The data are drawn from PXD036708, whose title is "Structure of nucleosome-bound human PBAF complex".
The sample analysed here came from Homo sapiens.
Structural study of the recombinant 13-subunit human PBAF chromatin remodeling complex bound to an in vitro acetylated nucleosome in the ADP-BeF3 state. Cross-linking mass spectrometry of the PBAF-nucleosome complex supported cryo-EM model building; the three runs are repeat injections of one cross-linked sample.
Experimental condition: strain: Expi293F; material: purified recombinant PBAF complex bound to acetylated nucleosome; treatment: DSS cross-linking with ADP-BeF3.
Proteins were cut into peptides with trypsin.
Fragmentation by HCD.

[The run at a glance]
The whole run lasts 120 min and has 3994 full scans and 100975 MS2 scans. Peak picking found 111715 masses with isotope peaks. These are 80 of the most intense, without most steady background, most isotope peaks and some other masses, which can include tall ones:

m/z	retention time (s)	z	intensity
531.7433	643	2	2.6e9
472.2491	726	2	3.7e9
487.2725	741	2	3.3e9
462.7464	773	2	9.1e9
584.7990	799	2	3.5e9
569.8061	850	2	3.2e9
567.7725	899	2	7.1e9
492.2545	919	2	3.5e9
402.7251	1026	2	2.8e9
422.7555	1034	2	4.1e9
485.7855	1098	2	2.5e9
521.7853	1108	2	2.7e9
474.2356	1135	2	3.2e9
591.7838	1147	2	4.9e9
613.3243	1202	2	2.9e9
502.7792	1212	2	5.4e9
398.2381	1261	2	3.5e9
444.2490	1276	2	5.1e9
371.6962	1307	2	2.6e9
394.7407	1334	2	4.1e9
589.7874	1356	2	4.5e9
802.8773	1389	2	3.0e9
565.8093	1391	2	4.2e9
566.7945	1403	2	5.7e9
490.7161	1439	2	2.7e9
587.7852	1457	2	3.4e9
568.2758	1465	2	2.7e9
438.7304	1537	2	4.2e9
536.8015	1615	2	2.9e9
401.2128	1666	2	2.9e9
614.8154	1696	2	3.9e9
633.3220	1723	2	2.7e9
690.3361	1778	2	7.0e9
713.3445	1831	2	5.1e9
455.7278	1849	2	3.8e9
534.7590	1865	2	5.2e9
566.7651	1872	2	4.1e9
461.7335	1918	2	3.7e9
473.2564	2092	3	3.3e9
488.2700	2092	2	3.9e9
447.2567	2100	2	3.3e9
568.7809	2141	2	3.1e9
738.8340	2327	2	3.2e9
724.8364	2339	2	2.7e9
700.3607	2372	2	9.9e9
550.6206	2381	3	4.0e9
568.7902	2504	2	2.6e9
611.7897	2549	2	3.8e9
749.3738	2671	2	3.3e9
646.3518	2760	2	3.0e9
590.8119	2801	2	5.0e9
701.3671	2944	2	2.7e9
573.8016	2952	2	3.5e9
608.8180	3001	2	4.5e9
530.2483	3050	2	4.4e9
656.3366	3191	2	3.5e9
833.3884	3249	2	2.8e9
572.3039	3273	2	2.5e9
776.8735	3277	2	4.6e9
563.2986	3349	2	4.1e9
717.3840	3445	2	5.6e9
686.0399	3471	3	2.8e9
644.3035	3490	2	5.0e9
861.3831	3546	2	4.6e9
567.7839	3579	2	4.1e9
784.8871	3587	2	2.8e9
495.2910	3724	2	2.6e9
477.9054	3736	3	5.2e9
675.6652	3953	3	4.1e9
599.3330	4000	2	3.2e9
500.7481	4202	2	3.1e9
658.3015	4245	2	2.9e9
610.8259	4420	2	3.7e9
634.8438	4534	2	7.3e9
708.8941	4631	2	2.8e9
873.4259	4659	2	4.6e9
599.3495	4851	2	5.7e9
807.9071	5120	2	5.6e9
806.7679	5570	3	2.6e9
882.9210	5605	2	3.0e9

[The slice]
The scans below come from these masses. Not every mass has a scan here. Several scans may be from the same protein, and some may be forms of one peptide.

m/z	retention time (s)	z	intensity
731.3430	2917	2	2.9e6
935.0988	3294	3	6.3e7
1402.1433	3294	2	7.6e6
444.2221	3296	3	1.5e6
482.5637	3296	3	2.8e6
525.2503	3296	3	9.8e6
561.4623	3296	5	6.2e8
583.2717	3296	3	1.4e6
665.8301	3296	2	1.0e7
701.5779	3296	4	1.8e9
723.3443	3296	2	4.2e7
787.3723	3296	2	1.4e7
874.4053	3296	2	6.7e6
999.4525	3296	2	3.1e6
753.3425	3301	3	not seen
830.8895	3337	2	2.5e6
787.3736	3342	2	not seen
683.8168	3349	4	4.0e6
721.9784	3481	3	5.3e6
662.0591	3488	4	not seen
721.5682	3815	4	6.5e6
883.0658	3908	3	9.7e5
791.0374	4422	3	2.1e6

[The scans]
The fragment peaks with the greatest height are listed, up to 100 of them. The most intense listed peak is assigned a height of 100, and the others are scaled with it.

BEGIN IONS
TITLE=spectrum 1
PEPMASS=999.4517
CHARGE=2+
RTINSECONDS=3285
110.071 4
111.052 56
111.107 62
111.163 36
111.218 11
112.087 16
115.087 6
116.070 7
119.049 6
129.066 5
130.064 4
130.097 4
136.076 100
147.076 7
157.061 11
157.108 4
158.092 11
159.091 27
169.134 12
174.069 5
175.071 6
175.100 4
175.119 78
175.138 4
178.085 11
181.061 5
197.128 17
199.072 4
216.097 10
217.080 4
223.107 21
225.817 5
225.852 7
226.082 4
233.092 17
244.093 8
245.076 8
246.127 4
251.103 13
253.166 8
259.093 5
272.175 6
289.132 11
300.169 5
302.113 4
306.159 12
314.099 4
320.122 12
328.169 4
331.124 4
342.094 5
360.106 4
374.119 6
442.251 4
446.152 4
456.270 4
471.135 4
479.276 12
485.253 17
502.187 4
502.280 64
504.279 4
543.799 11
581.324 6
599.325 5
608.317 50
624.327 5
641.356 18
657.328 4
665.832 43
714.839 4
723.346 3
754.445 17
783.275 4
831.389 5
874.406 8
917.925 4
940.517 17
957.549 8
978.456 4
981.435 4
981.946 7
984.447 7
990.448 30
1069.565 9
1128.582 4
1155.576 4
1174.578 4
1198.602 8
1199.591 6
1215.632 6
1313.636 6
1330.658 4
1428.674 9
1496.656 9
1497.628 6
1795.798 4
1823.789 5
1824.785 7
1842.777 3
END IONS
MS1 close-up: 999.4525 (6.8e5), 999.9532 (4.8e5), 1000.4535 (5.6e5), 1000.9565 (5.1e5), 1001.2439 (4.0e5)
Peptide: YSSSQDDEEWLRPVMR 0.99
From: SWI/SNF complex subunit SMARCC1 (SMARCC1, Q92922)
Annotation: imm. R-NH3 = 112.087, imm. Y = 136.076, int(SS-CO) = 147.076, int(SS-H2O) = 157.061, y1-H2O = 157.108, y1-NH3 = 158.092, imm. W = 159.091, int(PV-CO) = 169.134, int(SS) = 175.071, y1 = 175.119, int(PV) = 197.128, int(SQ) = 216.097, int(DE-CO) = 217.080, a2 = 223.107, b2-H2O = 233.092, int(QD) = 244.093, int(DE) = 245.076, b2 = 251.103, int(EE) = 259.093, int(WL-CO) = 272.175, y2-NH3 = 289.132, int(WL) = 300.169, y2 = 306.159, b3-H2O = 320.122, int(PVM) = 328.169, int(SQD) = 331.124, int(DDE-H2O) = 342.094, int(DDE) = 360.106, int(DEE) = 374.119, int(SQDD) = 446.152, int(WLR) = 456.270, y4-NH3 = 485.253, y4 = 502.280, y8++ = 543.799, y9++ = 608.317, y5-NH3 = 641.356, y10++ = 665.832, y11-NH3++ = 714.839, y11++ = 723.346, y6-NH3 = 754.445, b7 = 783.275, y14++ = 874.406, y15++ = 917.925, y7-NH3 = 940.517, y7 = 957.549, precursor-H2O++ = 990.448, y8-NH3 = 1069.565, y9-NH3 = 1198.602, y9 = 1215.632, y10-NH3 = 1313.636, y10 = 1330.658, y11-NH3 = 1428.674, a15 = 1795.798, b15 = 1823.789, b15 13C = 1824.785

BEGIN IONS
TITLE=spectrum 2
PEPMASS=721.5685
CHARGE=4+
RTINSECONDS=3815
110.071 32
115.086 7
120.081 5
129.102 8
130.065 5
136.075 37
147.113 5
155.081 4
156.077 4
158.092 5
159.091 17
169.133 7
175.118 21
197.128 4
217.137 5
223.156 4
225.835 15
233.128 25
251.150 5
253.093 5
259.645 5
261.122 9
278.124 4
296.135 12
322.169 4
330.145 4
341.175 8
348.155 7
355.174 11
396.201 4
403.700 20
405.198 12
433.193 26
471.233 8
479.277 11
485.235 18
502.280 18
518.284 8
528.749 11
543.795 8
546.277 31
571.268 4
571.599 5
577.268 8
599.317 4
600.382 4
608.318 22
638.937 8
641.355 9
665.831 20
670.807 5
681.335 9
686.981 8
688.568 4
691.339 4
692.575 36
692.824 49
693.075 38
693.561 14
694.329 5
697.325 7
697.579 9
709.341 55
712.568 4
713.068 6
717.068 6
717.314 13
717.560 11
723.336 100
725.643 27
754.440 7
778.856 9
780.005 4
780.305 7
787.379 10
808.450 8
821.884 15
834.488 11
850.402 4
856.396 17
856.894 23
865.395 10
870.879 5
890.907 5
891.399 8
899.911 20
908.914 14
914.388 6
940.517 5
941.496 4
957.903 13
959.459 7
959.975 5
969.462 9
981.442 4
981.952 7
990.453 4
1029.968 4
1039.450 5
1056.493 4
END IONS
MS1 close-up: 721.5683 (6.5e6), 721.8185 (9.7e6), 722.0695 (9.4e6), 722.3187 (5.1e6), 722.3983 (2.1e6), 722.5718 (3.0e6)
Against scan 1, this peptide measures about 885.36 Da heavier. Recurring here: that scan's y1, y4, y8++, y9++ and y10++.
Peptide: ASHHIYPYSSS(ph)QDDEEWLRPVMR 0.95
From: SWI/SNF complex subunit SMARCC1 (SMARCC1, Q92922)
Annotation: imm. H = 110.071, imm. Y = 136.075, y1-NH3 = 158.092, imm. W = 159.091, int(PV-CO) = 169.133, y1 = 175.118, int(PV) = 197.128, int(HI-CO) = 223.156, int(YP-CO) = 233.128, int(HI) = 251.150, int(YP) = 261.122, b3-H2O = 278.124, b3 = 296.135, int(PYS-H2O) = 330.145, int(PYS) = 348.155, b6++ = 355.174, b7++ = 403.700, a4 = 405.198, b4 = 433.193, y7++ = 479.277, b8++ = 485.235, y4 = 502.280, a5 = 518.284, b9++ = 528.749, y8++ = 543.795, b5 = 546.277, y9-H2O++ = 599.317, y9++ = 608.318, y15+++ = 638.937, y5-NH3 = 641.355, y10++ = 665.831, b12-H3PO4++ = 670.807, b6 = 709.341, precursor-H2O++++ = 717.068, precursor-NH3++++ = 717.314, precursor-NH3++++ 13C = 717.560, y17+++ = 725.643, y6-NH3 = 754.440, y12-NH3++ = 778.856, y18+++ = 780.005, y12++ = 787.379, y13-H3PO4++ = 821.884, y14-H3PO4++ = 865.395, y13++ = 870.879, y15-H3PO4++ = 908.914, y14++ = 914.388, y7-NH3 = 940.517, y15++ = 957.903, b8 = 969.462, y16-H3PO4++ = 990.453, b9 = 1056.493

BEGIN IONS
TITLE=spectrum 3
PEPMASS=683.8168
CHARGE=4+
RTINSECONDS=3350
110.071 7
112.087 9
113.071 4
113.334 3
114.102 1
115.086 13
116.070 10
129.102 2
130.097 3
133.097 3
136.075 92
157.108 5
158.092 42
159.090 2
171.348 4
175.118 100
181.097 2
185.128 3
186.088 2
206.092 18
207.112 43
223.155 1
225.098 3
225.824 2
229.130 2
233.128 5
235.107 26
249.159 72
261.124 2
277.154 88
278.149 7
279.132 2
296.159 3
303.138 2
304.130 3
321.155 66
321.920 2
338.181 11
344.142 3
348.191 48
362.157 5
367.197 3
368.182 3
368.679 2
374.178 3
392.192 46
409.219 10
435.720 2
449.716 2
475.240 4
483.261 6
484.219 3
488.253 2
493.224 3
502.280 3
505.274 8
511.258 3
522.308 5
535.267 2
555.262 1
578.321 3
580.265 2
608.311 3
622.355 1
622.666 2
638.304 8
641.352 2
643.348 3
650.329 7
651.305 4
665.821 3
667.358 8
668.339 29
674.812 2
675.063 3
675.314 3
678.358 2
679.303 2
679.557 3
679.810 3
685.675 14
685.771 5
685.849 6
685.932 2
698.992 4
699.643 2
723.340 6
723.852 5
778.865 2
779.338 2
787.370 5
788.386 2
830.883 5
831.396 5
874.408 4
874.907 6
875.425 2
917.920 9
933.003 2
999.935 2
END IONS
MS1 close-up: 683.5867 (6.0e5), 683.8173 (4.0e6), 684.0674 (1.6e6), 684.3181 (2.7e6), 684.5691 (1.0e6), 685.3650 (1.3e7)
Against scan 1, the neutral mass is about 734.35 Da heavier. The peaks in common include scan 1's y1, y4, y9++, y10++, y11++, y14++ and y15++.
Peptide: SHHIYPYSSSQDDEEWLRPVMR 0.99
From: SWI/SNF complex subunit SMARCC1 (SMARCC1, Q92922)
Annotation: imm. H = 110.071, imm. R-NH3 = 112.087, imm. Y = 136.075, y1-H2O = 157.108, y1-NH3 = 158.092, imm. W = 159.090, y1 = 175.118, b2 = 225.098, b3-H2O = 344.142, b3 = 362.157, b6++ = 368.182, b7++ = 449.716, b4 = 475.240, b8-H2O++ = 484.219, b8++ = 493.224, y4 = 502.280, b10++ = 580.265, y9++ = 608.311, b5 = 638.304, y5-NH3 = 641.352, y10++ = 665.821, precursor-H2O++++ = 679.303, precursor-NH3++++ = 679.557, precursor-NH3++++ 13C = 679.810, y17+++ = 698.992, y11++ = 723.340, y12-NH3++ = 778.865, y12++ = 787.370, y13++ = 830.883, y14++ = 874.408, y14++ 13C = 874.907, y15++ = 917.920

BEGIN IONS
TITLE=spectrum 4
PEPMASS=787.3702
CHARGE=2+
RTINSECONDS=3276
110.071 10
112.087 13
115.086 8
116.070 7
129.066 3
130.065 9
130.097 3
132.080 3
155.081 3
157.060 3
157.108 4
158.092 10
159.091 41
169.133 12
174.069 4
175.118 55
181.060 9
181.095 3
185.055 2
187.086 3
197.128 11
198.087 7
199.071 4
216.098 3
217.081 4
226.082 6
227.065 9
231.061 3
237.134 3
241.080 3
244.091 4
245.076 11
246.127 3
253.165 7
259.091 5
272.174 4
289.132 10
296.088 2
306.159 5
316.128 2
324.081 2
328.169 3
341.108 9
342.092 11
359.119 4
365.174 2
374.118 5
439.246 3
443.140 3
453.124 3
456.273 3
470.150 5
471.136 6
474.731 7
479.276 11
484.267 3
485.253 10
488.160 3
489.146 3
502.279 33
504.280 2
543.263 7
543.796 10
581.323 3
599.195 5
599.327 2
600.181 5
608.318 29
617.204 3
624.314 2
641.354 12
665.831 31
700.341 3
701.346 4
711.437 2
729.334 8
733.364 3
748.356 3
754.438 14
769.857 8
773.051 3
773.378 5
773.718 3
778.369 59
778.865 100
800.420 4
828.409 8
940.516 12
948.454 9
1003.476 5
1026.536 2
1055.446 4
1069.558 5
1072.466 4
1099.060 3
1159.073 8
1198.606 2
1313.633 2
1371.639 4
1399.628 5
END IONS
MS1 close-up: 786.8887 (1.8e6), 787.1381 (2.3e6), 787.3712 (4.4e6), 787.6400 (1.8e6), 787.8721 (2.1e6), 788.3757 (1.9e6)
Compared with scan 1, the neutral mass is about 424.16 Da lighter. The two peak together, so the shorter may have broken off the longer in the ion source. The peaks in common include scan 1's y1, y2, y4, y8++, y9++ and y10++. Moved by the same mass: that scan's b7 to 359.119 (b3 here), b15 to 1399.628 (b11 here).
Peptide: QDDEEWLRPVMR 0.99
From: SWI/SNF complex subunit SMARCC1 (SMARCC1, Q92922)
Annotation: imm. R-NH3 = 112.087, y1-H2O = 157.108, y1-NH3 = 158.092, imm. W = 159.091, int(PV-CO) = 169.133, y1 = 175.118, int(PV) = 197.128, a2 = 216.098, int(DE-CO) = 217.081, b2-H2O = 226.082, b2-NH3 = 227.065, int(DD) = 231.061, int(EE-H2O) = 241.080, b2 = 244.091, int(DE) = 245.076, int(EE) = 259.091, y2-NH3 = 289.132, y2 = 306.159, int(EW) = 316.128, int(PVM) = 328.169, b3-H2O = 341.108, b3-NH3 = 342.092, b3 = 359.119, int(DEE) = 374.118, int(WLR) = 456.273, b4-H2O = 470.150, b4-NH3 = 471.136, y7++ = 479.276, y4-H2O = 484.267, y4-NH3 = 485.253, b4 = 488.160, int(DDEE) = 489.146, y4 = 502.279, y8++ = 543.796, b5-H2O = 599.195, b5-NH3 = 600.181, y9++ = 608.318, b5 = 617.204, y5-NH3 = 641.354, y10++ = 665.831, y6-NH3 = 754.438, precursor-H2O++ = 778.369, precursor-NH3++ = 778.865, y7-NH3 = 940.516, b8-NH3 = 1055.446, y8-NH3 = 1069.558, b8 = 1072.466, y9-NH3 = 1198.606, y10-NH3 = 1313.633, a11 = 1371.639, b11 = 1399.628

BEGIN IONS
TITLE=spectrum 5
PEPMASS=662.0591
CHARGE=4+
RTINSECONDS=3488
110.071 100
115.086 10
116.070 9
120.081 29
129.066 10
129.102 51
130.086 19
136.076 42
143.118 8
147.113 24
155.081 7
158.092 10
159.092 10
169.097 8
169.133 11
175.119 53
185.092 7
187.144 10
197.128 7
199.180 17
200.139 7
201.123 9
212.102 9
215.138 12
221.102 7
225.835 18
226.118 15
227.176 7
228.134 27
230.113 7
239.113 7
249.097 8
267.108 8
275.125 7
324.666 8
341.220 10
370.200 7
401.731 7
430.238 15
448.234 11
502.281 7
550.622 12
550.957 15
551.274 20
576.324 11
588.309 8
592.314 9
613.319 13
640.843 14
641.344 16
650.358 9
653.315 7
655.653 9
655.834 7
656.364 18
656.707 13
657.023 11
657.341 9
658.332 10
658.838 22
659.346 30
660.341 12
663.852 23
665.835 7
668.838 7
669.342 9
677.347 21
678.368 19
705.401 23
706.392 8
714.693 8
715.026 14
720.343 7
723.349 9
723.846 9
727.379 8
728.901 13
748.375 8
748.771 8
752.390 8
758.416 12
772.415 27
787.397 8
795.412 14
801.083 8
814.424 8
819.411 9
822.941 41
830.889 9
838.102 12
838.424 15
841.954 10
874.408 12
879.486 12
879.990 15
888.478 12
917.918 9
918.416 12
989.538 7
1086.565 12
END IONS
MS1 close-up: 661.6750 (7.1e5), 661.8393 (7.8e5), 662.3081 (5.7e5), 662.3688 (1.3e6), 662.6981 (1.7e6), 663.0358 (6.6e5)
Relative to scan 3, this peptide measures about 87.03 Da lighter. Shared peaks include scan 3's y1, y4, y10++, y11++, y13++, y14++ and y15++. Shifted by that mass, divided by the ion's charge: that scan's b3 to 275.125 (b2 here), b5 to 551.274 (b4 here), b6++ to 324.666 (b5++ here).
Peptide: HHIYPYSSSQDDEEWLRPVMR 0.98
From: SWI/SNF complex subunit SMARCC1 (SMARCC1, Q92922)
Annotation: imm. H = 110.071, imm. Y = 136.076, y1-NH3 = 158.092, imm. W = 159.092, y1 = 175.119, b2 = 275.125, b5++ = 324.666, b3-H2O = 370.200, y4 = 502.281, b4 = 551.274, y10++ = 665.835, y11++ = 723.349, y11++ 13C = 723.846, y13++ = 830.889, y14++ = 874.408, y15++ = 917.918, y15++ 13C = 918.416

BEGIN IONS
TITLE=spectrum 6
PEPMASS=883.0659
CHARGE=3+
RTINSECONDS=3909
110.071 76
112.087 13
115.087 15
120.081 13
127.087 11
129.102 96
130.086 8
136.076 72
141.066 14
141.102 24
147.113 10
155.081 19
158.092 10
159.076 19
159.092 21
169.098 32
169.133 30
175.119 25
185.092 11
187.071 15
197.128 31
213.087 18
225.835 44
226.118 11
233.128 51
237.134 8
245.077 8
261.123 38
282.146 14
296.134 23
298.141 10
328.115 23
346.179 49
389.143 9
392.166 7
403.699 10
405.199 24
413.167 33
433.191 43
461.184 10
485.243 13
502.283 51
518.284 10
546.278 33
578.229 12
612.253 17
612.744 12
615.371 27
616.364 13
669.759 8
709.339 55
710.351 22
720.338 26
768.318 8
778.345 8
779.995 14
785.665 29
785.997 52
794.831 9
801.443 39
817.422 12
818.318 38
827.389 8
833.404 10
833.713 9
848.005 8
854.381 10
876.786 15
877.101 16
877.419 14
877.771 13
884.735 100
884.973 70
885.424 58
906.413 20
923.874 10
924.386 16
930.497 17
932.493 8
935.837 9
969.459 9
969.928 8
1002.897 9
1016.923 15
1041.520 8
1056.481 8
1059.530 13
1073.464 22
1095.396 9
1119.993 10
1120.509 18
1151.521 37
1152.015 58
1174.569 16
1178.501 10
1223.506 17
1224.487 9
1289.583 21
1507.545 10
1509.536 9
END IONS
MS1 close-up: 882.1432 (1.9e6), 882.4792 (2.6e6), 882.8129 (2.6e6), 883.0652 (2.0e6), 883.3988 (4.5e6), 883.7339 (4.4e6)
Relative to scan 2, the neutral mass is about 236.07 Da lighter. The peaks in common include that scan's b3, b4, b5, b6, b7++, b8 and b9.
Peptide: ASHHIYPYSSSQDDEEWLRPVM 0.99
From: SWI/SNF complex subunit SMARCC1 (SMARCC1, Q92922)
Annotation: imm. H = 110.071, imm. R-NH3 = 112.087, imm. Y = 136.076, b2-H2O = 141.066, b2 = 159.076, imm. W = 159.092, b3 = 296.134, y3 = 346.179, b7++ = 403.699, a4 = 405.199, b4 = 433.191, y4 = 502.283, a5 = 518.284, b5 = 546.278, y5 = 615.371, b6 = 709.339, b14++ = 794.831, y6 = 801.443, b16++ = 923.874, y7 = 930.497, b8 = 969.459, y16++ = 969.928, b17++ = 1016.923, y8-H2O = 1041.520, b9 = 1056.481, y8 = 1059.530, b18++ = 1073.464, b19++ = 1151.521, b19++ 13C = 1152.015, y9 = 1174.569, y10 = 1289.583

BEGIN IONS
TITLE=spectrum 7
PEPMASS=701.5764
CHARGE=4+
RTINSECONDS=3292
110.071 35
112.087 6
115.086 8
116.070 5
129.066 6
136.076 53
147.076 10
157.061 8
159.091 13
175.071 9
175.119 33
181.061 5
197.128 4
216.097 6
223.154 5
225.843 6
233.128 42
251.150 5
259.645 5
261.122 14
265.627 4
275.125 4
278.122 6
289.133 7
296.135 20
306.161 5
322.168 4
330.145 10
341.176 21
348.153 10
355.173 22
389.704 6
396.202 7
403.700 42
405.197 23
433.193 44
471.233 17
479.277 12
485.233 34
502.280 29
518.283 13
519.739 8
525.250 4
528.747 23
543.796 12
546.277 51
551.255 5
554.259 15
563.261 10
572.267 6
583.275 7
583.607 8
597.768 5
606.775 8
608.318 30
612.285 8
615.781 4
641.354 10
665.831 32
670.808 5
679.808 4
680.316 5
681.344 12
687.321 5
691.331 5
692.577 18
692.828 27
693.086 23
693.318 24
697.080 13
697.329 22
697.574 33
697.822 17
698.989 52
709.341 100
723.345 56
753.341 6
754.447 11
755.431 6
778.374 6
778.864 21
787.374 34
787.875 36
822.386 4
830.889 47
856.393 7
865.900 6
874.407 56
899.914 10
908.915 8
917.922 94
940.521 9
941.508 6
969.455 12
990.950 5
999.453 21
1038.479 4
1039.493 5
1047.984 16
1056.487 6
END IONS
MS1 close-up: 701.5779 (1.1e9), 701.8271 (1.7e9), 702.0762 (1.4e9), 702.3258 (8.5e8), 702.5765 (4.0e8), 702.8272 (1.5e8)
Against scan 3, this peptide measures about 71.04 Da heavier. Shared peaks include that scan's y9++, y10++, y11++, y12++, y13++, y14++, y15++ and y17+++. Shifted by that mass, divided by the ion's charge: that scan's b2 to 296.135 (b3 here), b3 to 433.193 (b4 here), b4 to 546.277 (b5 here), b5 to 709.341 (b6 here), b6++ to 403.700 (b7++ here).
Peptide: ASHHIYPYSSSQDDEEWLRPVMR 0.99
From: SWI/SNF complex subunit SMARCC1 (SMARCC1, Q92922)
Annotation: imm. H = 110.071, imm. R-NH3 = 112.087, imm. Y = 136.076, int(SS-CO) = 147.076, int(SS-H2O) = 157.061, imm. W = 159.091, int(SS) = 175.071, y1 = 175.119, int(PV) = 197.128, int(SQ) = 216.097, int(HI-CO) = 223.154, int(YP-CO) = 233.128, int(HI) = 251.150, int(YP) = 261.122, int(HH) = 275.125, b3-H2O = 278.122, y2-NH3 = 289.133, b3 = 296.135, y2 = 306.161, int(PYS-H2O) = 330.145, int(PYS) = 348.153, b6++ = 355.173, b7++ = 403.700, a4 = 405.197, b4 = 433.193, y7++ = 479.277, b8++ = 485.233, y4 = 502.280, a5 = 518.283, b9-H2O++ = 519.739, y12+++ = 525.250, b9++ = 528.747, y8++ = 543.796, b5 = 546.277, y13+++ = 554.259, b10-H2O++ = 563.261, b10++ = 572.267, y14+++ = 583.275, y14+++ 13C = 583.607, b11-H2O++ = 606.775, y9++ = 608.318, y15+++ = 612.285, b11++ = 615.781, y5-NH3 = 641.354, y10++ = 665.831, b12-H2O++ = 670.808, b12++ = 679.808, b12++ 13C = 680.316, a6 = 681.344, b6-H2O = 691.331, precursor-H2O++++ = 697.080, precursor-H2O++++ 13C = 697.329, precursor-H2O++++ 13C2 = 697.574, precursor-H2O++++ 13C3 = 697.822, y17+++ = 698.989, b6 = 709.341, y11++ = 723.345, y18+++ = 753.341, y12-H2O++ = 778.374, y12-NH3++ = 778.864, y12++ = 787.374, y12++ 13C = 787.875, y13++ = 830.889, y14-NH3++ = 865.900, y14++ = 874.407, y15-H2O++ = 908.915, y15++ = 917.922, y7-NH3 = 940.521, b8 = 969.455, y16++ = 999.453, b9-H2O = 1038.479, y17++ = 1047.984, b9 = 1056.487

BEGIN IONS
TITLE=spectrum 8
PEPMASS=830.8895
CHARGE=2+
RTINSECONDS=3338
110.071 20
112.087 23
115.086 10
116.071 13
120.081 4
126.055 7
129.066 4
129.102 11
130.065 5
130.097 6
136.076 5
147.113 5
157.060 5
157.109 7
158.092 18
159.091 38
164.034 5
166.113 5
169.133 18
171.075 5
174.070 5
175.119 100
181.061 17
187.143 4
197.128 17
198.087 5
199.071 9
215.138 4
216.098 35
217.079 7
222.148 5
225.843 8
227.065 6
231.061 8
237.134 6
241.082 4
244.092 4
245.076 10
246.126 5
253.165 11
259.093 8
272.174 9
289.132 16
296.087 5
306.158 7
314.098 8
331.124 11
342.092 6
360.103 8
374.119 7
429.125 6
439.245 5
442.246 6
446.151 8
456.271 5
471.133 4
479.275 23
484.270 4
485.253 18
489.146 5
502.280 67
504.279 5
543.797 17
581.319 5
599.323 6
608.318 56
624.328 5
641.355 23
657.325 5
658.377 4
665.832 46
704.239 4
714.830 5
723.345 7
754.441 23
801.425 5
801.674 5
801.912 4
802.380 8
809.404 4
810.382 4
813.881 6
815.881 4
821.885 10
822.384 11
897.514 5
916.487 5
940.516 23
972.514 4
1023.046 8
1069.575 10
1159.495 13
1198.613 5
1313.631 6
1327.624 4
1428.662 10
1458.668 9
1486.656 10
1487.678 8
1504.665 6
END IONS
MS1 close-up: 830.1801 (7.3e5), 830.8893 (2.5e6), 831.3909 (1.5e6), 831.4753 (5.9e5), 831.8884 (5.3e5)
Relative to scan 4, the neutral mass is about 87.04 Da heavier. The peaks in common include that scan's y1, y2, y4, y7++, y8++, y9++ and y10++. Moved by the same mass: that scan's b2 to 331.124 (b3 here), b3 to 446.151 (b4 here), b5 to 704.239 (b6 here), b8 to 1159.495 (b9 here), b11 to 1486.656 (b12 here).
Peptide: SQDDEEWLRPVMR 0.99
From: SWI/SNF complex subunit SMARCC1 (SMARCC1, Q92922)
Annotation: imm. R-NH3 = 112.087, y1-H2O = 157.109, y1-NH3 = 158.092, imm. W = 159.091, int(PV-CO) = 169.133, y1 = 175.119, int(PV) = 197.128, b2-H2O = 198.087, b2-NH3 = 199.071, b2 = 216.098, int(DE-H2O) = 227.065, int(DD) = 231.061, int(EE-H2O) = 241.082, int(QD) = 244.092, int(DE) = 245.076, int(EE) = 259.093, y2-NH3 = 289.132, y2 = 306.158, b3-NH3 = 314.098, b3 = 331.124, int(DDE-H2O) = 342.092, int(DDE) = 360.103, int(DEE) = 374.119, b4-NH3 = 429.125, b4 = 446.151, int(WLR) = 456.271, y7++ = 479.275, y4-H2O = 484.270, y4-NH3 = 485.253, int(DDEE) = 489.146, y4 = 502.280, y8++ = 543.797, y9++ = 608.318, y5-NH3 = 641.355, y5 = 658.377, y10++ = 665.832, b6 = 704.239, y11-NH3++ = 714.830, y11++ = 723.345, y6-NH3 = 754.441, precursor-H2O++ = 821.885, precursor-NH3++ = 822.384, y7-NH3 = 940.516, b9 = 1159.495, y9-NH3 = 1198.613, y10-NH3 = 1313.631, y11-NH3 = 1428.662, a12 = 1458.668, b12 = 1486.656

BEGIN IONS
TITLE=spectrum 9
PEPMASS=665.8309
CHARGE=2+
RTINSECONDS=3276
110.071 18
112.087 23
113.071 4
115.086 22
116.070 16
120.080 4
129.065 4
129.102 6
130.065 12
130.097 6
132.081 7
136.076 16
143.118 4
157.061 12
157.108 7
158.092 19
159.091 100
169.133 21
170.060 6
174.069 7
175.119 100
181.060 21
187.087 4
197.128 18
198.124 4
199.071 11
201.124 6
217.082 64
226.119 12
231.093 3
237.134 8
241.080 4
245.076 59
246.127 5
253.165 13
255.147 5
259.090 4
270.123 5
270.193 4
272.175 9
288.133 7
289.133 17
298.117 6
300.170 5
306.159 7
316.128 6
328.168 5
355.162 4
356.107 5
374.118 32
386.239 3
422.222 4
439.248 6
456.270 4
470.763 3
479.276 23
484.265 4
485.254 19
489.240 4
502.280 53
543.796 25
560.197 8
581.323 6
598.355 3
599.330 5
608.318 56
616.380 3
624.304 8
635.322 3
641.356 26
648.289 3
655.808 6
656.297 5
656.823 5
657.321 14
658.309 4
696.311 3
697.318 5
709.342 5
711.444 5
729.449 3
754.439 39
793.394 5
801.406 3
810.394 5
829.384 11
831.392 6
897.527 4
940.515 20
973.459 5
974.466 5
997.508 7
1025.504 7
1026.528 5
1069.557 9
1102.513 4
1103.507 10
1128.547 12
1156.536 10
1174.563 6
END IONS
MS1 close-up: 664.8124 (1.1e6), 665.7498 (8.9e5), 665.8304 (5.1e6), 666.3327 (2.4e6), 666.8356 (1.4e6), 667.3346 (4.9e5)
Against scan 4, this peptide measures about 243.08 Da lighter. The two peak together, so the shorter may have broken off the longer in the ion source. Recurring here: scan 4's y1, y2, y4, y7++, y8++ and y9++. Moved by the same mass: scan 4's b4 to 245.076 (b2 here), b5 to 374.118 (b3 here), b8 to 829.384 (b6 here), b11 to 1156.536 (b9 here).
Peptide: DEEWLRPVMR 0.99
From: SWI/SNF complex subunit SMARCC1 (SMARCC1, Q92922)
Annotation: imm. R-NH3 = 112.087, y1-H2O = 157.108, y1-NH3 = 158.092, imm. W = 159.091, int(PV-CO) = 169.133, y1 = 175.119, int(PV) = 197.128, a2 = 217.082, int(EE-H2O) = 241.080, b2 = 245.076, int(EE) = 259.090, int(LR) = 270.193, int(WL-CO) = 272.175, int(EW-CO) = 288.133, y2-NH3 = 289.133, int(EW-H2O) = 298.117, int(WL) = 300.170, y2 = 306.159, int(EW) = 316.128, int(PVM) = 328.168, b3-H2O = 356.107, b3 = 374.118, y6++ = 386.239, int(WLR) = 456.270, y7-NH3++ = 470.763, y7++ = 479.276, y4-NH3 = 485.254, y4 = 502.280, y8++ = 543.796, b4 = 560.197, y9++ = 608.318, y5-NH3 = 641.356, precursor-H2O++ = 656.823, precursor-NH3++ = 657.321, y6-NH3 = 754.439, b6 = 829.384, y7-NH3 = 940.515, a8 = 997.508, b8 = 1025.504, y8-NH3 = 1069.557, a9 = 1128.547, b9 = 1156.536

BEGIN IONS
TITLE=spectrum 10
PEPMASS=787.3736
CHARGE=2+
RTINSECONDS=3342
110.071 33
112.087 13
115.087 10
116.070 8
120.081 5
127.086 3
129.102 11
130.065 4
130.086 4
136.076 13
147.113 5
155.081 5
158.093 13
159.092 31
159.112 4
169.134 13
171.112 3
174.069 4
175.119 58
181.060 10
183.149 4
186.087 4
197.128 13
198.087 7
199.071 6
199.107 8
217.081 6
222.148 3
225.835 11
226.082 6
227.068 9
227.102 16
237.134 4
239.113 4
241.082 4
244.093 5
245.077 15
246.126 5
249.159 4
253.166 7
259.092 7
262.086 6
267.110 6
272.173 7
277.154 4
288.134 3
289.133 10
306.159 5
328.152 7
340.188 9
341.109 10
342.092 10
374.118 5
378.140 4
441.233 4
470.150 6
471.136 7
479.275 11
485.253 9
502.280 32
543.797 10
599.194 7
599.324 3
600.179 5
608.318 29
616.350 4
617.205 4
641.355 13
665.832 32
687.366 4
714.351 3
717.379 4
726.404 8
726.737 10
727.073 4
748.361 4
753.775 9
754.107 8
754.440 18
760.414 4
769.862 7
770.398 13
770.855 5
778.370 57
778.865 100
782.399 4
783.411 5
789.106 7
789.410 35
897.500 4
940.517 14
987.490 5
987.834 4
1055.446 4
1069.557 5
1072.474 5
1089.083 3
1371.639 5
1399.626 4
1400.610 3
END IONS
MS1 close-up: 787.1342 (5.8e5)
Same precursor as scan 4. Shared peaks include scan 4's b11, y1, y2, y4, y7++, y8++, y9++ and y10++.
Peptide: QDDEEWLRPVMR 0.99
From: SWI/SNF complex subunit SMARCC1 (SMARCC1, Q92922)
Annotation: imm. R-NH3 = 112.087, y1-NH3 = 158.093, imm. W = 159.092, int(PV-CO) = 169.134, y1 = 175.119, int(PV) = 197.128, int(DE-CO) = 217.081, b2-H2O = 226.082, b2-NH3 = 227.068, int(EE-H2O) = 241.082, b2 = 244.093, int(DE) = 245.077, int(EE) = 259.092, y2-NH3 = 289.133, y2 = 306.159, b3-H2O = 341.109, b3-NH3 = 342.092, int(DEE) = 374.118, b4-H2O = 470.150, b4-NH3 = 471.136, y7++ = 479.275, y4-NH3 = 485.253, y4 = 502.280, y8++ = 543.797, b5-H2O = 599.194, b5-NH3 = 600.179, y9++ = 608.318, b5 = 617.205, y5-NH3 = 641.355, y10++ = 665.832, y6-NH3 = 754.440, precursor-H2O++ = 778.370, precursor-NH3++ = 778.865, y7-NH3 = 940.517, b8-NH3 = 1055.446, y8-NH3 = 1069.557, b8 = 1072.474, a11 = 1371.639, b11 = 1399.626

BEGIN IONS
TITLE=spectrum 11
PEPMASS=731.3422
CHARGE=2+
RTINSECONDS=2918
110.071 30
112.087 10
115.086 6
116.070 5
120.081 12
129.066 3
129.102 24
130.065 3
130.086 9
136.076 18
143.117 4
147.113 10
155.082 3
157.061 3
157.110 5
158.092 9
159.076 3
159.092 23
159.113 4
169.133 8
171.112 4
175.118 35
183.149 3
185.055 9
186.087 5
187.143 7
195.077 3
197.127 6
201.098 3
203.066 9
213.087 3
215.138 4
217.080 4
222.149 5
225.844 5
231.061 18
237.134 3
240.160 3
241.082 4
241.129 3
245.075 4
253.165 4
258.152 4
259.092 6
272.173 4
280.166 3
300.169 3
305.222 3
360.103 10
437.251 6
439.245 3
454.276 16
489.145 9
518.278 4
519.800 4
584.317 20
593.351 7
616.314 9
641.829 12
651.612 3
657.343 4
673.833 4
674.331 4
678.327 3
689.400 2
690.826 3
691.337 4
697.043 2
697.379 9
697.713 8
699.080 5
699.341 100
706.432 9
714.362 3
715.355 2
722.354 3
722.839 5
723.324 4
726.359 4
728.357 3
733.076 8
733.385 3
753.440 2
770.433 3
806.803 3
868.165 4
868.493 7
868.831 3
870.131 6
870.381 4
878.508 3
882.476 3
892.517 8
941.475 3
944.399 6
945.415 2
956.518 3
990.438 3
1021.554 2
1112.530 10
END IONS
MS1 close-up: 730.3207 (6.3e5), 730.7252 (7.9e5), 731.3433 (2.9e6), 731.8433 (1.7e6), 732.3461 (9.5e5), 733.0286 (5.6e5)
Peptide: DDEEWLRPVM(ox)R 0.98
From: SWI/SNF complex subunit SMARCC1 (SMARCC1, Q92922)
Annotation: imm. R-NH3 = 112.087, y1-H2O = 157.110, y1-NH3 = 158.092, imm. W = 159.092, y1 = 175.118, a2 = 203.066, b2 = 231.061, b3 = 360.103, y4-CH4SO = 454.276, b4 = 489.145, y4 = 518.278, y9-CH4SO++ = 584.317, y9++ = 616.314, y10-CH4SO++ = 641.829, y5-NH3 = 657.343, y10++ = 673.833, y10++ 13C = 674.331, precursor-CH4SO++ = 699.341, y6-NH3 = 770.433, y7-NH3 = 956.518

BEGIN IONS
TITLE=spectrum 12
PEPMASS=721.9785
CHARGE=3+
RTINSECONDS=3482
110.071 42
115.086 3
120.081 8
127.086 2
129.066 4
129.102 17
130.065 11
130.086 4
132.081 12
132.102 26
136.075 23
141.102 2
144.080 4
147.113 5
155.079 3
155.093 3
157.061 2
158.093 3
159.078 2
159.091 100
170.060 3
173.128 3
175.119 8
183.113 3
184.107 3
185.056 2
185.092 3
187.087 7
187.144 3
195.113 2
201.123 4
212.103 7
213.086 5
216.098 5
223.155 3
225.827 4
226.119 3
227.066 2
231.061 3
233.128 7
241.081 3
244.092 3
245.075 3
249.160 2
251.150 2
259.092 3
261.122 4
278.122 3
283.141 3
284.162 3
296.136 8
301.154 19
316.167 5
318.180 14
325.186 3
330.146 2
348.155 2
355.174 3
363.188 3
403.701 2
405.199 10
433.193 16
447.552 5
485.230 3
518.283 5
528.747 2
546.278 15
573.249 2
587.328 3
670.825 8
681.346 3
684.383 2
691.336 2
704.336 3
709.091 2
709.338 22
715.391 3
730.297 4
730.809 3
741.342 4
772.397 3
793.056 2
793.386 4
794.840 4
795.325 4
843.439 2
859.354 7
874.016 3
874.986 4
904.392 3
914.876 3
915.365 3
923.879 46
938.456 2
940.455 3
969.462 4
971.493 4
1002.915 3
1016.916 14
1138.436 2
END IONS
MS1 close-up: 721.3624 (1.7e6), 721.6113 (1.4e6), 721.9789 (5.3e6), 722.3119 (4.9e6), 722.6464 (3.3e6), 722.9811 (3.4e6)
Relative to scan 6, the neutral mass is about 483.26 Da lighter. Recurring here: that scan's b4, b5, b6, b7++, b8, b14++, b16++ and b17++. Moved by the same mass: that scan's y6 to 318.180 (y2 here).
Peptide: ASHHIYPYSSSQDDEEWL 0.99
From: SWI/SNF complex subunit SMARCC1 (SMARCC1, Q92922)
Annotation: imm. H = 110.071, y1 = 132.102, imm. Y = 136.075, b2 = 159.078, imm. W = 159.091, int(SQ) = 216.098, int(HI-CO) = 223.155, int(DE-H2O) = 227.066, int(DD) = 231.061, int(YP-CO) = 233.128, int(EE-H2O) = 241.081, int(QD) = 244.092, int(DE) = 245.075, int(HI) = 251.150, int(EE) = 259.092, int(YP) = 261.122, b3-H2O = 278.122, b3 = 296.136, y2 = 318.180, int(PYS-H2O) = 330.146, int(PYS) = 348.155, b6++ = 355.174, b7++ = 403.701, a4 = 405.199, b4 = 433.193, b8++ = 485.230, a5 = 518.283, b9++ = 528.747, b5 = 546.278, a6 = 681.346, b6-H2O = 691.336, b6 = 709.338, b14++ = 794.840, b15++ = 859.354, b16-H2O++ = 914.876, b16-NH3++ = 915.365, b16++ = 923.879, b8 = 969.462, b17++ = 1016.916

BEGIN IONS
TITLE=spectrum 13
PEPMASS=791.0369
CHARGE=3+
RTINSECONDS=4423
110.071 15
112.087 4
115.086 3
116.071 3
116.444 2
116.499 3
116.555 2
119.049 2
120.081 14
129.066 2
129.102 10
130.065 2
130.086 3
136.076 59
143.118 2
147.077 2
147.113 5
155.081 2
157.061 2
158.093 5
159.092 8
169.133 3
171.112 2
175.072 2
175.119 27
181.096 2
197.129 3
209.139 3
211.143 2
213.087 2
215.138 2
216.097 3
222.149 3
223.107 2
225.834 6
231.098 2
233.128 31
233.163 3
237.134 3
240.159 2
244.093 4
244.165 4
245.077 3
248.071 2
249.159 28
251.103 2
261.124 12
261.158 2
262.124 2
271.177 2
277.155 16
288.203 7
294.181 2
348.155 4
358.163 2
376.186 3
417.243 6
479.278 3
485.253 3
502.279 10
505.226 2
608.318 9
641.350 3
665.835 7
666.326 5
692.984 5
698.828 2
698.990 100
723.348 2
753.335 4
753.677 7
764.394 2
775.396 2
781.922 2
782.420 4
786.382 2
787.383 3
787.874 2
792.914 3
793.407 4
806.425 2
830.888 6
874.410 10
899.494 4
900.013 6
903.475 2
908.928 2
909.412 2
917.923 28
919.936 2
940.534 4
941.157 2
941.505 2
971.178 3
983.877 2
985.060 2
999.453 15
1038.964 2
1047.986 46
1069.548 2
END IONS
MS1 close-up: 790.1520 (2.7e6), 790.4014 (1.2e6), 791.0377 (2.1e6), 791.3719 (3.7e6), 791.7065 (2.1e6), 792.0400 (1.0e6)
Compared with scan 5, this peptide measures about 274.12 Da lighter. The peaks in common include that scan's y1, y4, y10++, y11++, y13++, y14++ and y15++. Moved by the same mass: scan 5's b4 to 277.155 (b2 here).
Peptide: IYPYSSSQDDEEWLRPVMR 0.99
From: SWI/SNF complex subunit SMARCC1 (SMARCC1, Q92922)
Annotation: imm. R-NH3 = 112.087, imm. Y = 136.076, int(SS-CO) = 147.077, int(SS-H2O) = 157.061, y1-NH3 = 158.093, imm. W = 159.092, int(PV-CO) = 169.133, int(SS) = 175.072, y1 = 175.119, int(PV) = 197.129, int(SQ) = 216.097, int(YS-CO) = 223.107, int(YP-CO) = 233.128, int(QD) = 244.093, int(DE) = 245.077, a2 = 249.159, int(YS) = 251.103, int(YP) = 261.124, b2 = 277.155, int(PYS) = 348.155, y7++ = 479.278, y4-NH3 = 485.253, y4 = 502.279, y9++ = 608.318, y5-NH3 = 641.350, y10++ = 665.835, y17+++ = 698.990, y11++ = 723.348, y12++ = 787.383, y13++ = 830.888, y14++ = 874.410, y15-H2O++ = 908.928, b8-NH3 = 909.412, y15++ = 917.923, y7-NH3 = 940.534, y16++ = 999.453, y17-H2O++ = 1038.964, y17++ = 1047.986, y8-NH3 = 1069.548

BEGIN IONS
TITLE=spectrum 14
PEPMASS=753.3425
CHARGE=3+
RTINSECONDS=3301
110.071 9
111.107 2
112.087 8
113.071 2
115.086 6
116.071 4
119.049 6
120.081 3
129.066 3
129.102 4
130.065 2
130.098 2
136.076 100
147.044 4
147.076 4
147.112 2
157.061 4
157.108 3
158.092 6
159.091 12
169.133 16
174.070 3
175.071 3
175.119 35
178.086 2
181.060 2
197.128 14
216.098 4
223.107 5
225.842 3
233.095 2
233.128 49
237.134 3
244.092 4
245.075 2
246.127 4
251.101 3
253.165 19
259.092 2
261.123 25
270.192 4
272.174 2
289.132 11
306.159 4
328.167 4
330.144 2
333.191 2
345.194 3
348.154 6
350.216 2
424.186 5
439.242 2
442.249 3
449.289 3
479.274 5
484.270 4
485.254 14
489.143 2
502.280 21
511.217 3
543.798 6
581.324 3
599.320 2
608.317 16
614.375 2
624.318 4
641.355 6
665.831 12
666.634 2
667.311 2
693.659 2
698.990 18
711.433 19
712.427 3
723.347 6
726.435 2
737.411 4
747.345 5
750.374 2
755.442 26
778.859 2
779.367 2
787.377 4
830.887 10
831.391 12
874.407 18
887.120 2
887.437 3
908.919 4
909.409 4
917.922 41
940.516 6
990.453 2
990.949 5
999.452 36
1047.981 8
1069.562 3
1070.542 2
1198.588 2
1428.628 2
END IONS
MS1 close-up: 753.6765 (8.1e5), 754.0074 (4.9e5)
Against scan 13, this peptide measures about 113.08 Da lighter. Shared peaks include scan 13's y11++, y12++, y13++, y14++, y15++, y16++, y17++ and y17+++.
Peptide: YPYSSSQDDEEWLRPVMR 0.99
From: SWI/SNF complex subunit SMARCC1 (SMARCC1, Q92922)
Annotation: imm. R-NH3 = 112.087, imm. Y = 136.076, int(SS-CO) = 147.076, int(SS-H2O) = 157.061, y1-H2O = 157.108, y1-NH3 = 158.092, imm. W = 159.091, int(PV-CO) = 169.133, int(SS) = 175.071, y1 = 175.119, int(PV) = 197.128, int(SQ) = 216.098, int(YS-CO) = 223.107, a2 = 233.128, int(QD) = 244.092, int(DE) = 245.075, int(YS) = 251.101, int(EE) = 259.092, b2 = 261.123, int(LR) = 270.192, y2-NH3 = 289.132, y2 = 306.159, int(PVM) = 328.167, int(PYS-H2O) = 330.144, int(PYS) = 348.154, b3 = 424.186, y7++ = 479.274, y4-H2O = 484.270, y4-NH3 = 485.254, int(DDEE) = 489.143, y4 = 502.280, b4 = 511.217, y8++ = 543.798, y9++ = 608.317, y5-NH3 = 641.355, y10++ = 665.831, y16+++ = 666.634, y17+++ = 698.990, y11++ = 723.347, precursor-H2O+++ = 747.345, y12-NH3++ = 778.859, y12-NH3++ 13C = 779.367, y12++ = 787.377, y13++ = 830.887, y13++ 13C = 831.391, y14++ = 874.407, y15-H2O++ = 908.919, y15-NH3++ = 909.409, y15++ = 917.922, y7-NH3 = 940.516, y16-H2O++ = 990.453, y16-H2O++ 13C = 990.949, y16++ = 999.452, y17++ = 1047.981, y8-NH3 = 1069.562

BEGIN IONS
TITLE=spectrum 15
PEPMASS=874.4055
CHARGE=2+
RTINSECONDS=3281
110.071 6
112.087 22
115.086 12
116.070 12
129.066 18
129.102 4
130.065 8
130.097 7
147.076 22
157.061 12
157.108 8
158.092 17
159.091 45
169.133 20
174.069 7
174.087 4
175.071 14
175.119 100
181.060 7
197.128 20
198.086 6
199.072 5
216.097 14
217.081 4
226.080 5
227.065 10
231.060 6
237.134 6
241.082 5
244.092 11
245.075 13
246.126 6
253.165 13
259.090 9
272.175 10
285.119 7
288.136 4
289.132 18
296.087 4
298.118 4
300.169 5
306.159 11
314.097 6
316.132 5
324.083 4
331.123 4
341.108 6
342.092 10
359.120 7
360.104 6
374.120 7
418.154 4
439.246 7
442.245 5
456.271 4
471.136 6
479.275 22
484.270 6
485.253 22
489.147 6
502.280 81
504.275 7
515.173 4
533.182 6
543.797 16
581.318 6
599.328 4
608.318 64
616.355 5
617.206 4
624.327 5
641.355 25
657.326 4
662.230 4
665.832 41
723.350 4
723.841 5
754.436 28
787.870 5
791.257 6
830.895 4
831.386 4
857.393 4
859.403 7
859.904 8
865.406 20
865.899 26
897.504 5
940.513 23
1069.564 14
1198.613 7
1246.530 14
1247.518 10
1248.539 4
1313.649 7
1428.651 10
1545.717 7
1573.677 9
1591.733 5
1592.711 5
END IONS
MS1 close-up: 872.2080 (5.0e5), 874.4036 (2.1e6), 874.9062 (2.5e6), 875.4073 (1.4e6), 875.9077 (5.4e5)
Compared with scan 8, this peptide measures about 87.03 Da heavier. The peaks in common include that scan's y1, y2, y4, y7++, y8++, y9++, y10++ and y11++. Shifted by that mass: scan 8's b3 to 418.154 (b4 here), b4 to 533.182 (b5 here), b9 to 1246.530 (b10 here), b12 to 1573.677 (b13 here).
Peptide: SSQDDEEWLRPVMR 0.99
From: SWI/SNF complex subunit SMARCC1 (SMARCC1, Q92922)
Annotation: imm. R-NH3 = 112.087, a2 = 147.076, b2-H2O = 157.061, y1-H2O = 157.108, y1-NH3 = 158.092, imm. W = 159.091, int(PV-CO) = 169.133, b2 = 175.071, y1 = 175.119, int(PV) = 197.128, int(SQ-H2O) = 198.086, int(SQ) = 216.097, int(DE-CO) = 217.081, int(DE-H2O) = 227.065, int(DD) = 231.060, int(EE-H2O) = 241.082, int(QD) = 244.092, int(DE) = 245.075, int(EE) = 259.090, int(WL-CO) = 272.175, b3-H2O = 285.119, y2-NH3 = 289.132, int(WL) = 300.169, y2 = 306.159, int(SQD) = 331.123, int(DDE-H2O) = 342.092, int(QDD) = 359.120, int(DDE) = 360.104, int(DEE) = 374.120, b4 = 418.154, int(WLR) = 456.271, y7++ = 479.275, y4-H2O = 484.270, y4-NH3 = 485.253, int(DDEE) = 489.147, y4 = 502.280, b5-H2O = 515.173, b5 = 533.182, y8++ = 543.797, y9++ = 608.318, y5-NH3 = 641.355, y10-NH3++ = 657.326, b6 = 662.230, y10++ = 665.832, y11++ = 723.350, y6-NH3 = 754.436, y13++ = 830.895, precursor-H2O++ = 865.406, precursor-NH3++ = 865.899, y7-NH3 = 940.513, y8-NH3 = 1069.564, y9-NH3 = 1198.613, b10 = 1246.530, y11-NH3 = 1428.651, b13 = 1573.677

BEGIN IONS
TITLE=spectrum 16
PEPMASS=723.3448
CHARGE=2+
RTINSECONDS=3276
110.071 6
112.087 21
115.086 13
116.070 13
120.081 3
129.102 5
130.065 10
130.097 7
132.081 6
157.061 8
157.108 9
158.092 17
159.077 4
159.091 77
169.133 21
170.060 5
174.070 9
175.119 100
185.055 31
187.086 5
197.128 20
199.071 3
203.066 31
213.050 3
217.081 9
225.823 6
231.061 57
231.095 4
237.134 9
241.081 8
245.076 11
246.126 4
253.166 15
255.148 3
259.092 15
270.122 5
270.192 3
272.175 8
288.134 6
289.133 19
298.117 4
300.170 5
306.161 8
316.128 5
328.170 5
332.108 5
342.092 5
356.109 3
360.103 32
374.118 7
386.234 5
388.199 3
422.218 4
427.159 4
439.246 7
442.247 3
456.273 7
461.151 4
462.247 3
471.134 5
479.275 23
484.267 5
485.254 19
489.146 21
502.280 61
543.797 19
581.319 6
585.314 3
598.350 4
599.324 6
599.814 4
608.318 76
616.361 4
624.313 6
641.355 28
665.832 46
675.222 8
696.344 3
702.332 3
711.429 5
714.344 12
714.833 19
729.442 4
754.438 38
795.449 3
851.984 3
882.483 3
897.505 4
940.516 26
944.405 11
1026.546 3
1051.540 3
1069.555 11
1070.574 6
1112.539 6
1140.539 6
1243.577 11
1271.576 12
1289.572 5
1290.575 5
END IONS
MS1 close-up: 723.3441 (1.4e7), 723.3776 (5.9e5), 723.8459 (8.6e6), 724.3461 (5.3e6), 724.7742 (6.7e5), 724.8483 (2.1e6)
Compared with scan 11, the neutral mass is about 15.99 Da lighter. The peaks in common include that scan's b2, b3, b4 and y1. Shifted by that mass, divided by the ion's charge: that scan's y4 to 502.280, y9++ to 608.318, y10++ to 665.832.
Peptide: DDEEWLRPVMR 0.99
From: SWI/SNF complex subunit SMARCC1 (SMARCC1, Q92922)
Annotation: imm. R-NH3 = 112.087, y1-H2O = 157.108, y1-NH3 = 158.092, imm. W = 159.091, int(PV-CO) = 169.133, y1 = 175.119, int(PV) = 197.128, a2 = 203.066, b2-H2O = 213.050, int(DE-CO) = 217.081, b2 = 231.061, int(EE-CO) = 231.095, int(EE-H2O) = 241.081, int(DE) = 245.076, int(EE) = 259.092, int(LR) = 270.192, int(WL-CO) = 272.175, int(EW-CO) = 288.134, y2-NH3 = 289.133, int(EW-H2O) = 298.117, int(WL) = 300.170, y2 = 306.161, int(EW) = 316.128, int(PVM) = 328.170, a3 = 332.108, b3-H2O = 342.092, int(DEE-H2O) = 356.109, b3 = 360.103, int(DEE) = 374.118, y6++ = 386.234, y3-NH3 = 388.199, int(WLR) = 456.273, a4 = 461.151, b4-H2O = 471.134, y7++ = 479.275, y4-H2O = 484.267, y4-NH3 = 485.254, b4 = 489.146, y4 = 502.280, y8++ = 543.797, int(EWLR) = 585.314, y9++ = 608.318, y5-NH3 = 641.355, y10++ = 665.832, b5 = 675.222, precursor-H2O++ = 714.344, precursor-NH3++ = 714.833, y6-NH3 = 754.438, y7-NH3 = 940.516, b7 = 944.405, y8-NH3 = 1069.555, a9 = 1112.539, b9 = 1140.539, a10 = 1243.577, b10 = 1271.576

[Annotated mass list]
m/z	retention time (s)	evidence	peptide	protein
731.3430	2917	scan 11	DDEEWLRPVM(ox)R	SMARCC1
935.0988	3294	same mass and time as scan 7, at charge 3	ASHHIYPYSSSQDDEEWLRPVMR	SMARCC1
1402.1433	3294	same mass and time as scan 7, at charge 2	ASHHIYPYSSSQDDEEWLRPVMR	SMARCC1
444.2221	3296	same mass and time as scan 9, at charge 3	DEEWLRPVMR	SMARCC1
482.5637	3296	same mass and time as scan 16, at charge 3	DDEEWLRPVMR	SMARCC1
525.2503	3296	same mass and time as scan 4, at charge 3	QDDEEWLRPVMR	SMARCC1
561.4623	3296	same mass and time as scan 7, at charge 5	ASHHIYPYSSSQDDEEWLRPVMR	SMARCC1
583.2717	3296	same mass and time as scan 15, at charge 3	SSQDDEEWLRPVMR	SMARCC1
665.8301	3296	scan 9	DEEWLRPVMR	SMARCC1
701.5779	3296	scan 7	ASHHIYPYSSSQDDEEWLRPVMR	SMARCC1
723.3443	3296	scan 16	DDEEWLRPVMR	SMARCC1
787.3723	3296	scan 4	QDDEEWLRPVMR	SMARCC1
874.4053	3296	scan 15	SSQDDEEWLRPVMR	SMARCC1
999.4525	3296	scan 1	YSSSQDDEEWLRPVMR	SMARCC1
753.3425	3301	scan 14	YPYSSSQDDEEWLRPVMR	SMARCC1
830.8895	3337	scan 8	SQDDEEWLRPVMR	SMARCC1
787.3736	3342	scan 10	QDDEEWLRPVMR	SMARCC1
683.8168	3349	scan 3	SHHIYPYSSSQDDEEWLRPVMR	SMARCC1
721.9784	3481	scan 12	ASHHIYPYSSSQDDEEWL	SMARCC1
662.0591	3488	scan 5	HHIYPYSSSQDDEEWLRPVMR	SMARCC1
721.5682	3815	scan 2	ASHHIYPYSSS(ph)QDDEEWLRPVMR	SMARCC1
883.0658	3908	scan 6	ASHHIYPYSSSQDDEEWLRPVM	SMARCC1
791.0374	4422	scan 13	IYPYSSSQDDEEWLRPVMR	SMARCC1

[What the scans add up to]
- Scans 1, 2, 3, 4, 5, 6, 7, 8, 9, 10, 11, 12, 13, 14, 15 and 16: 13 peptides of SWI/SNF complex subunit SMARCC1 (SMARCC1, Q92922). These scans cover residues 202-224 of its 1105 residues.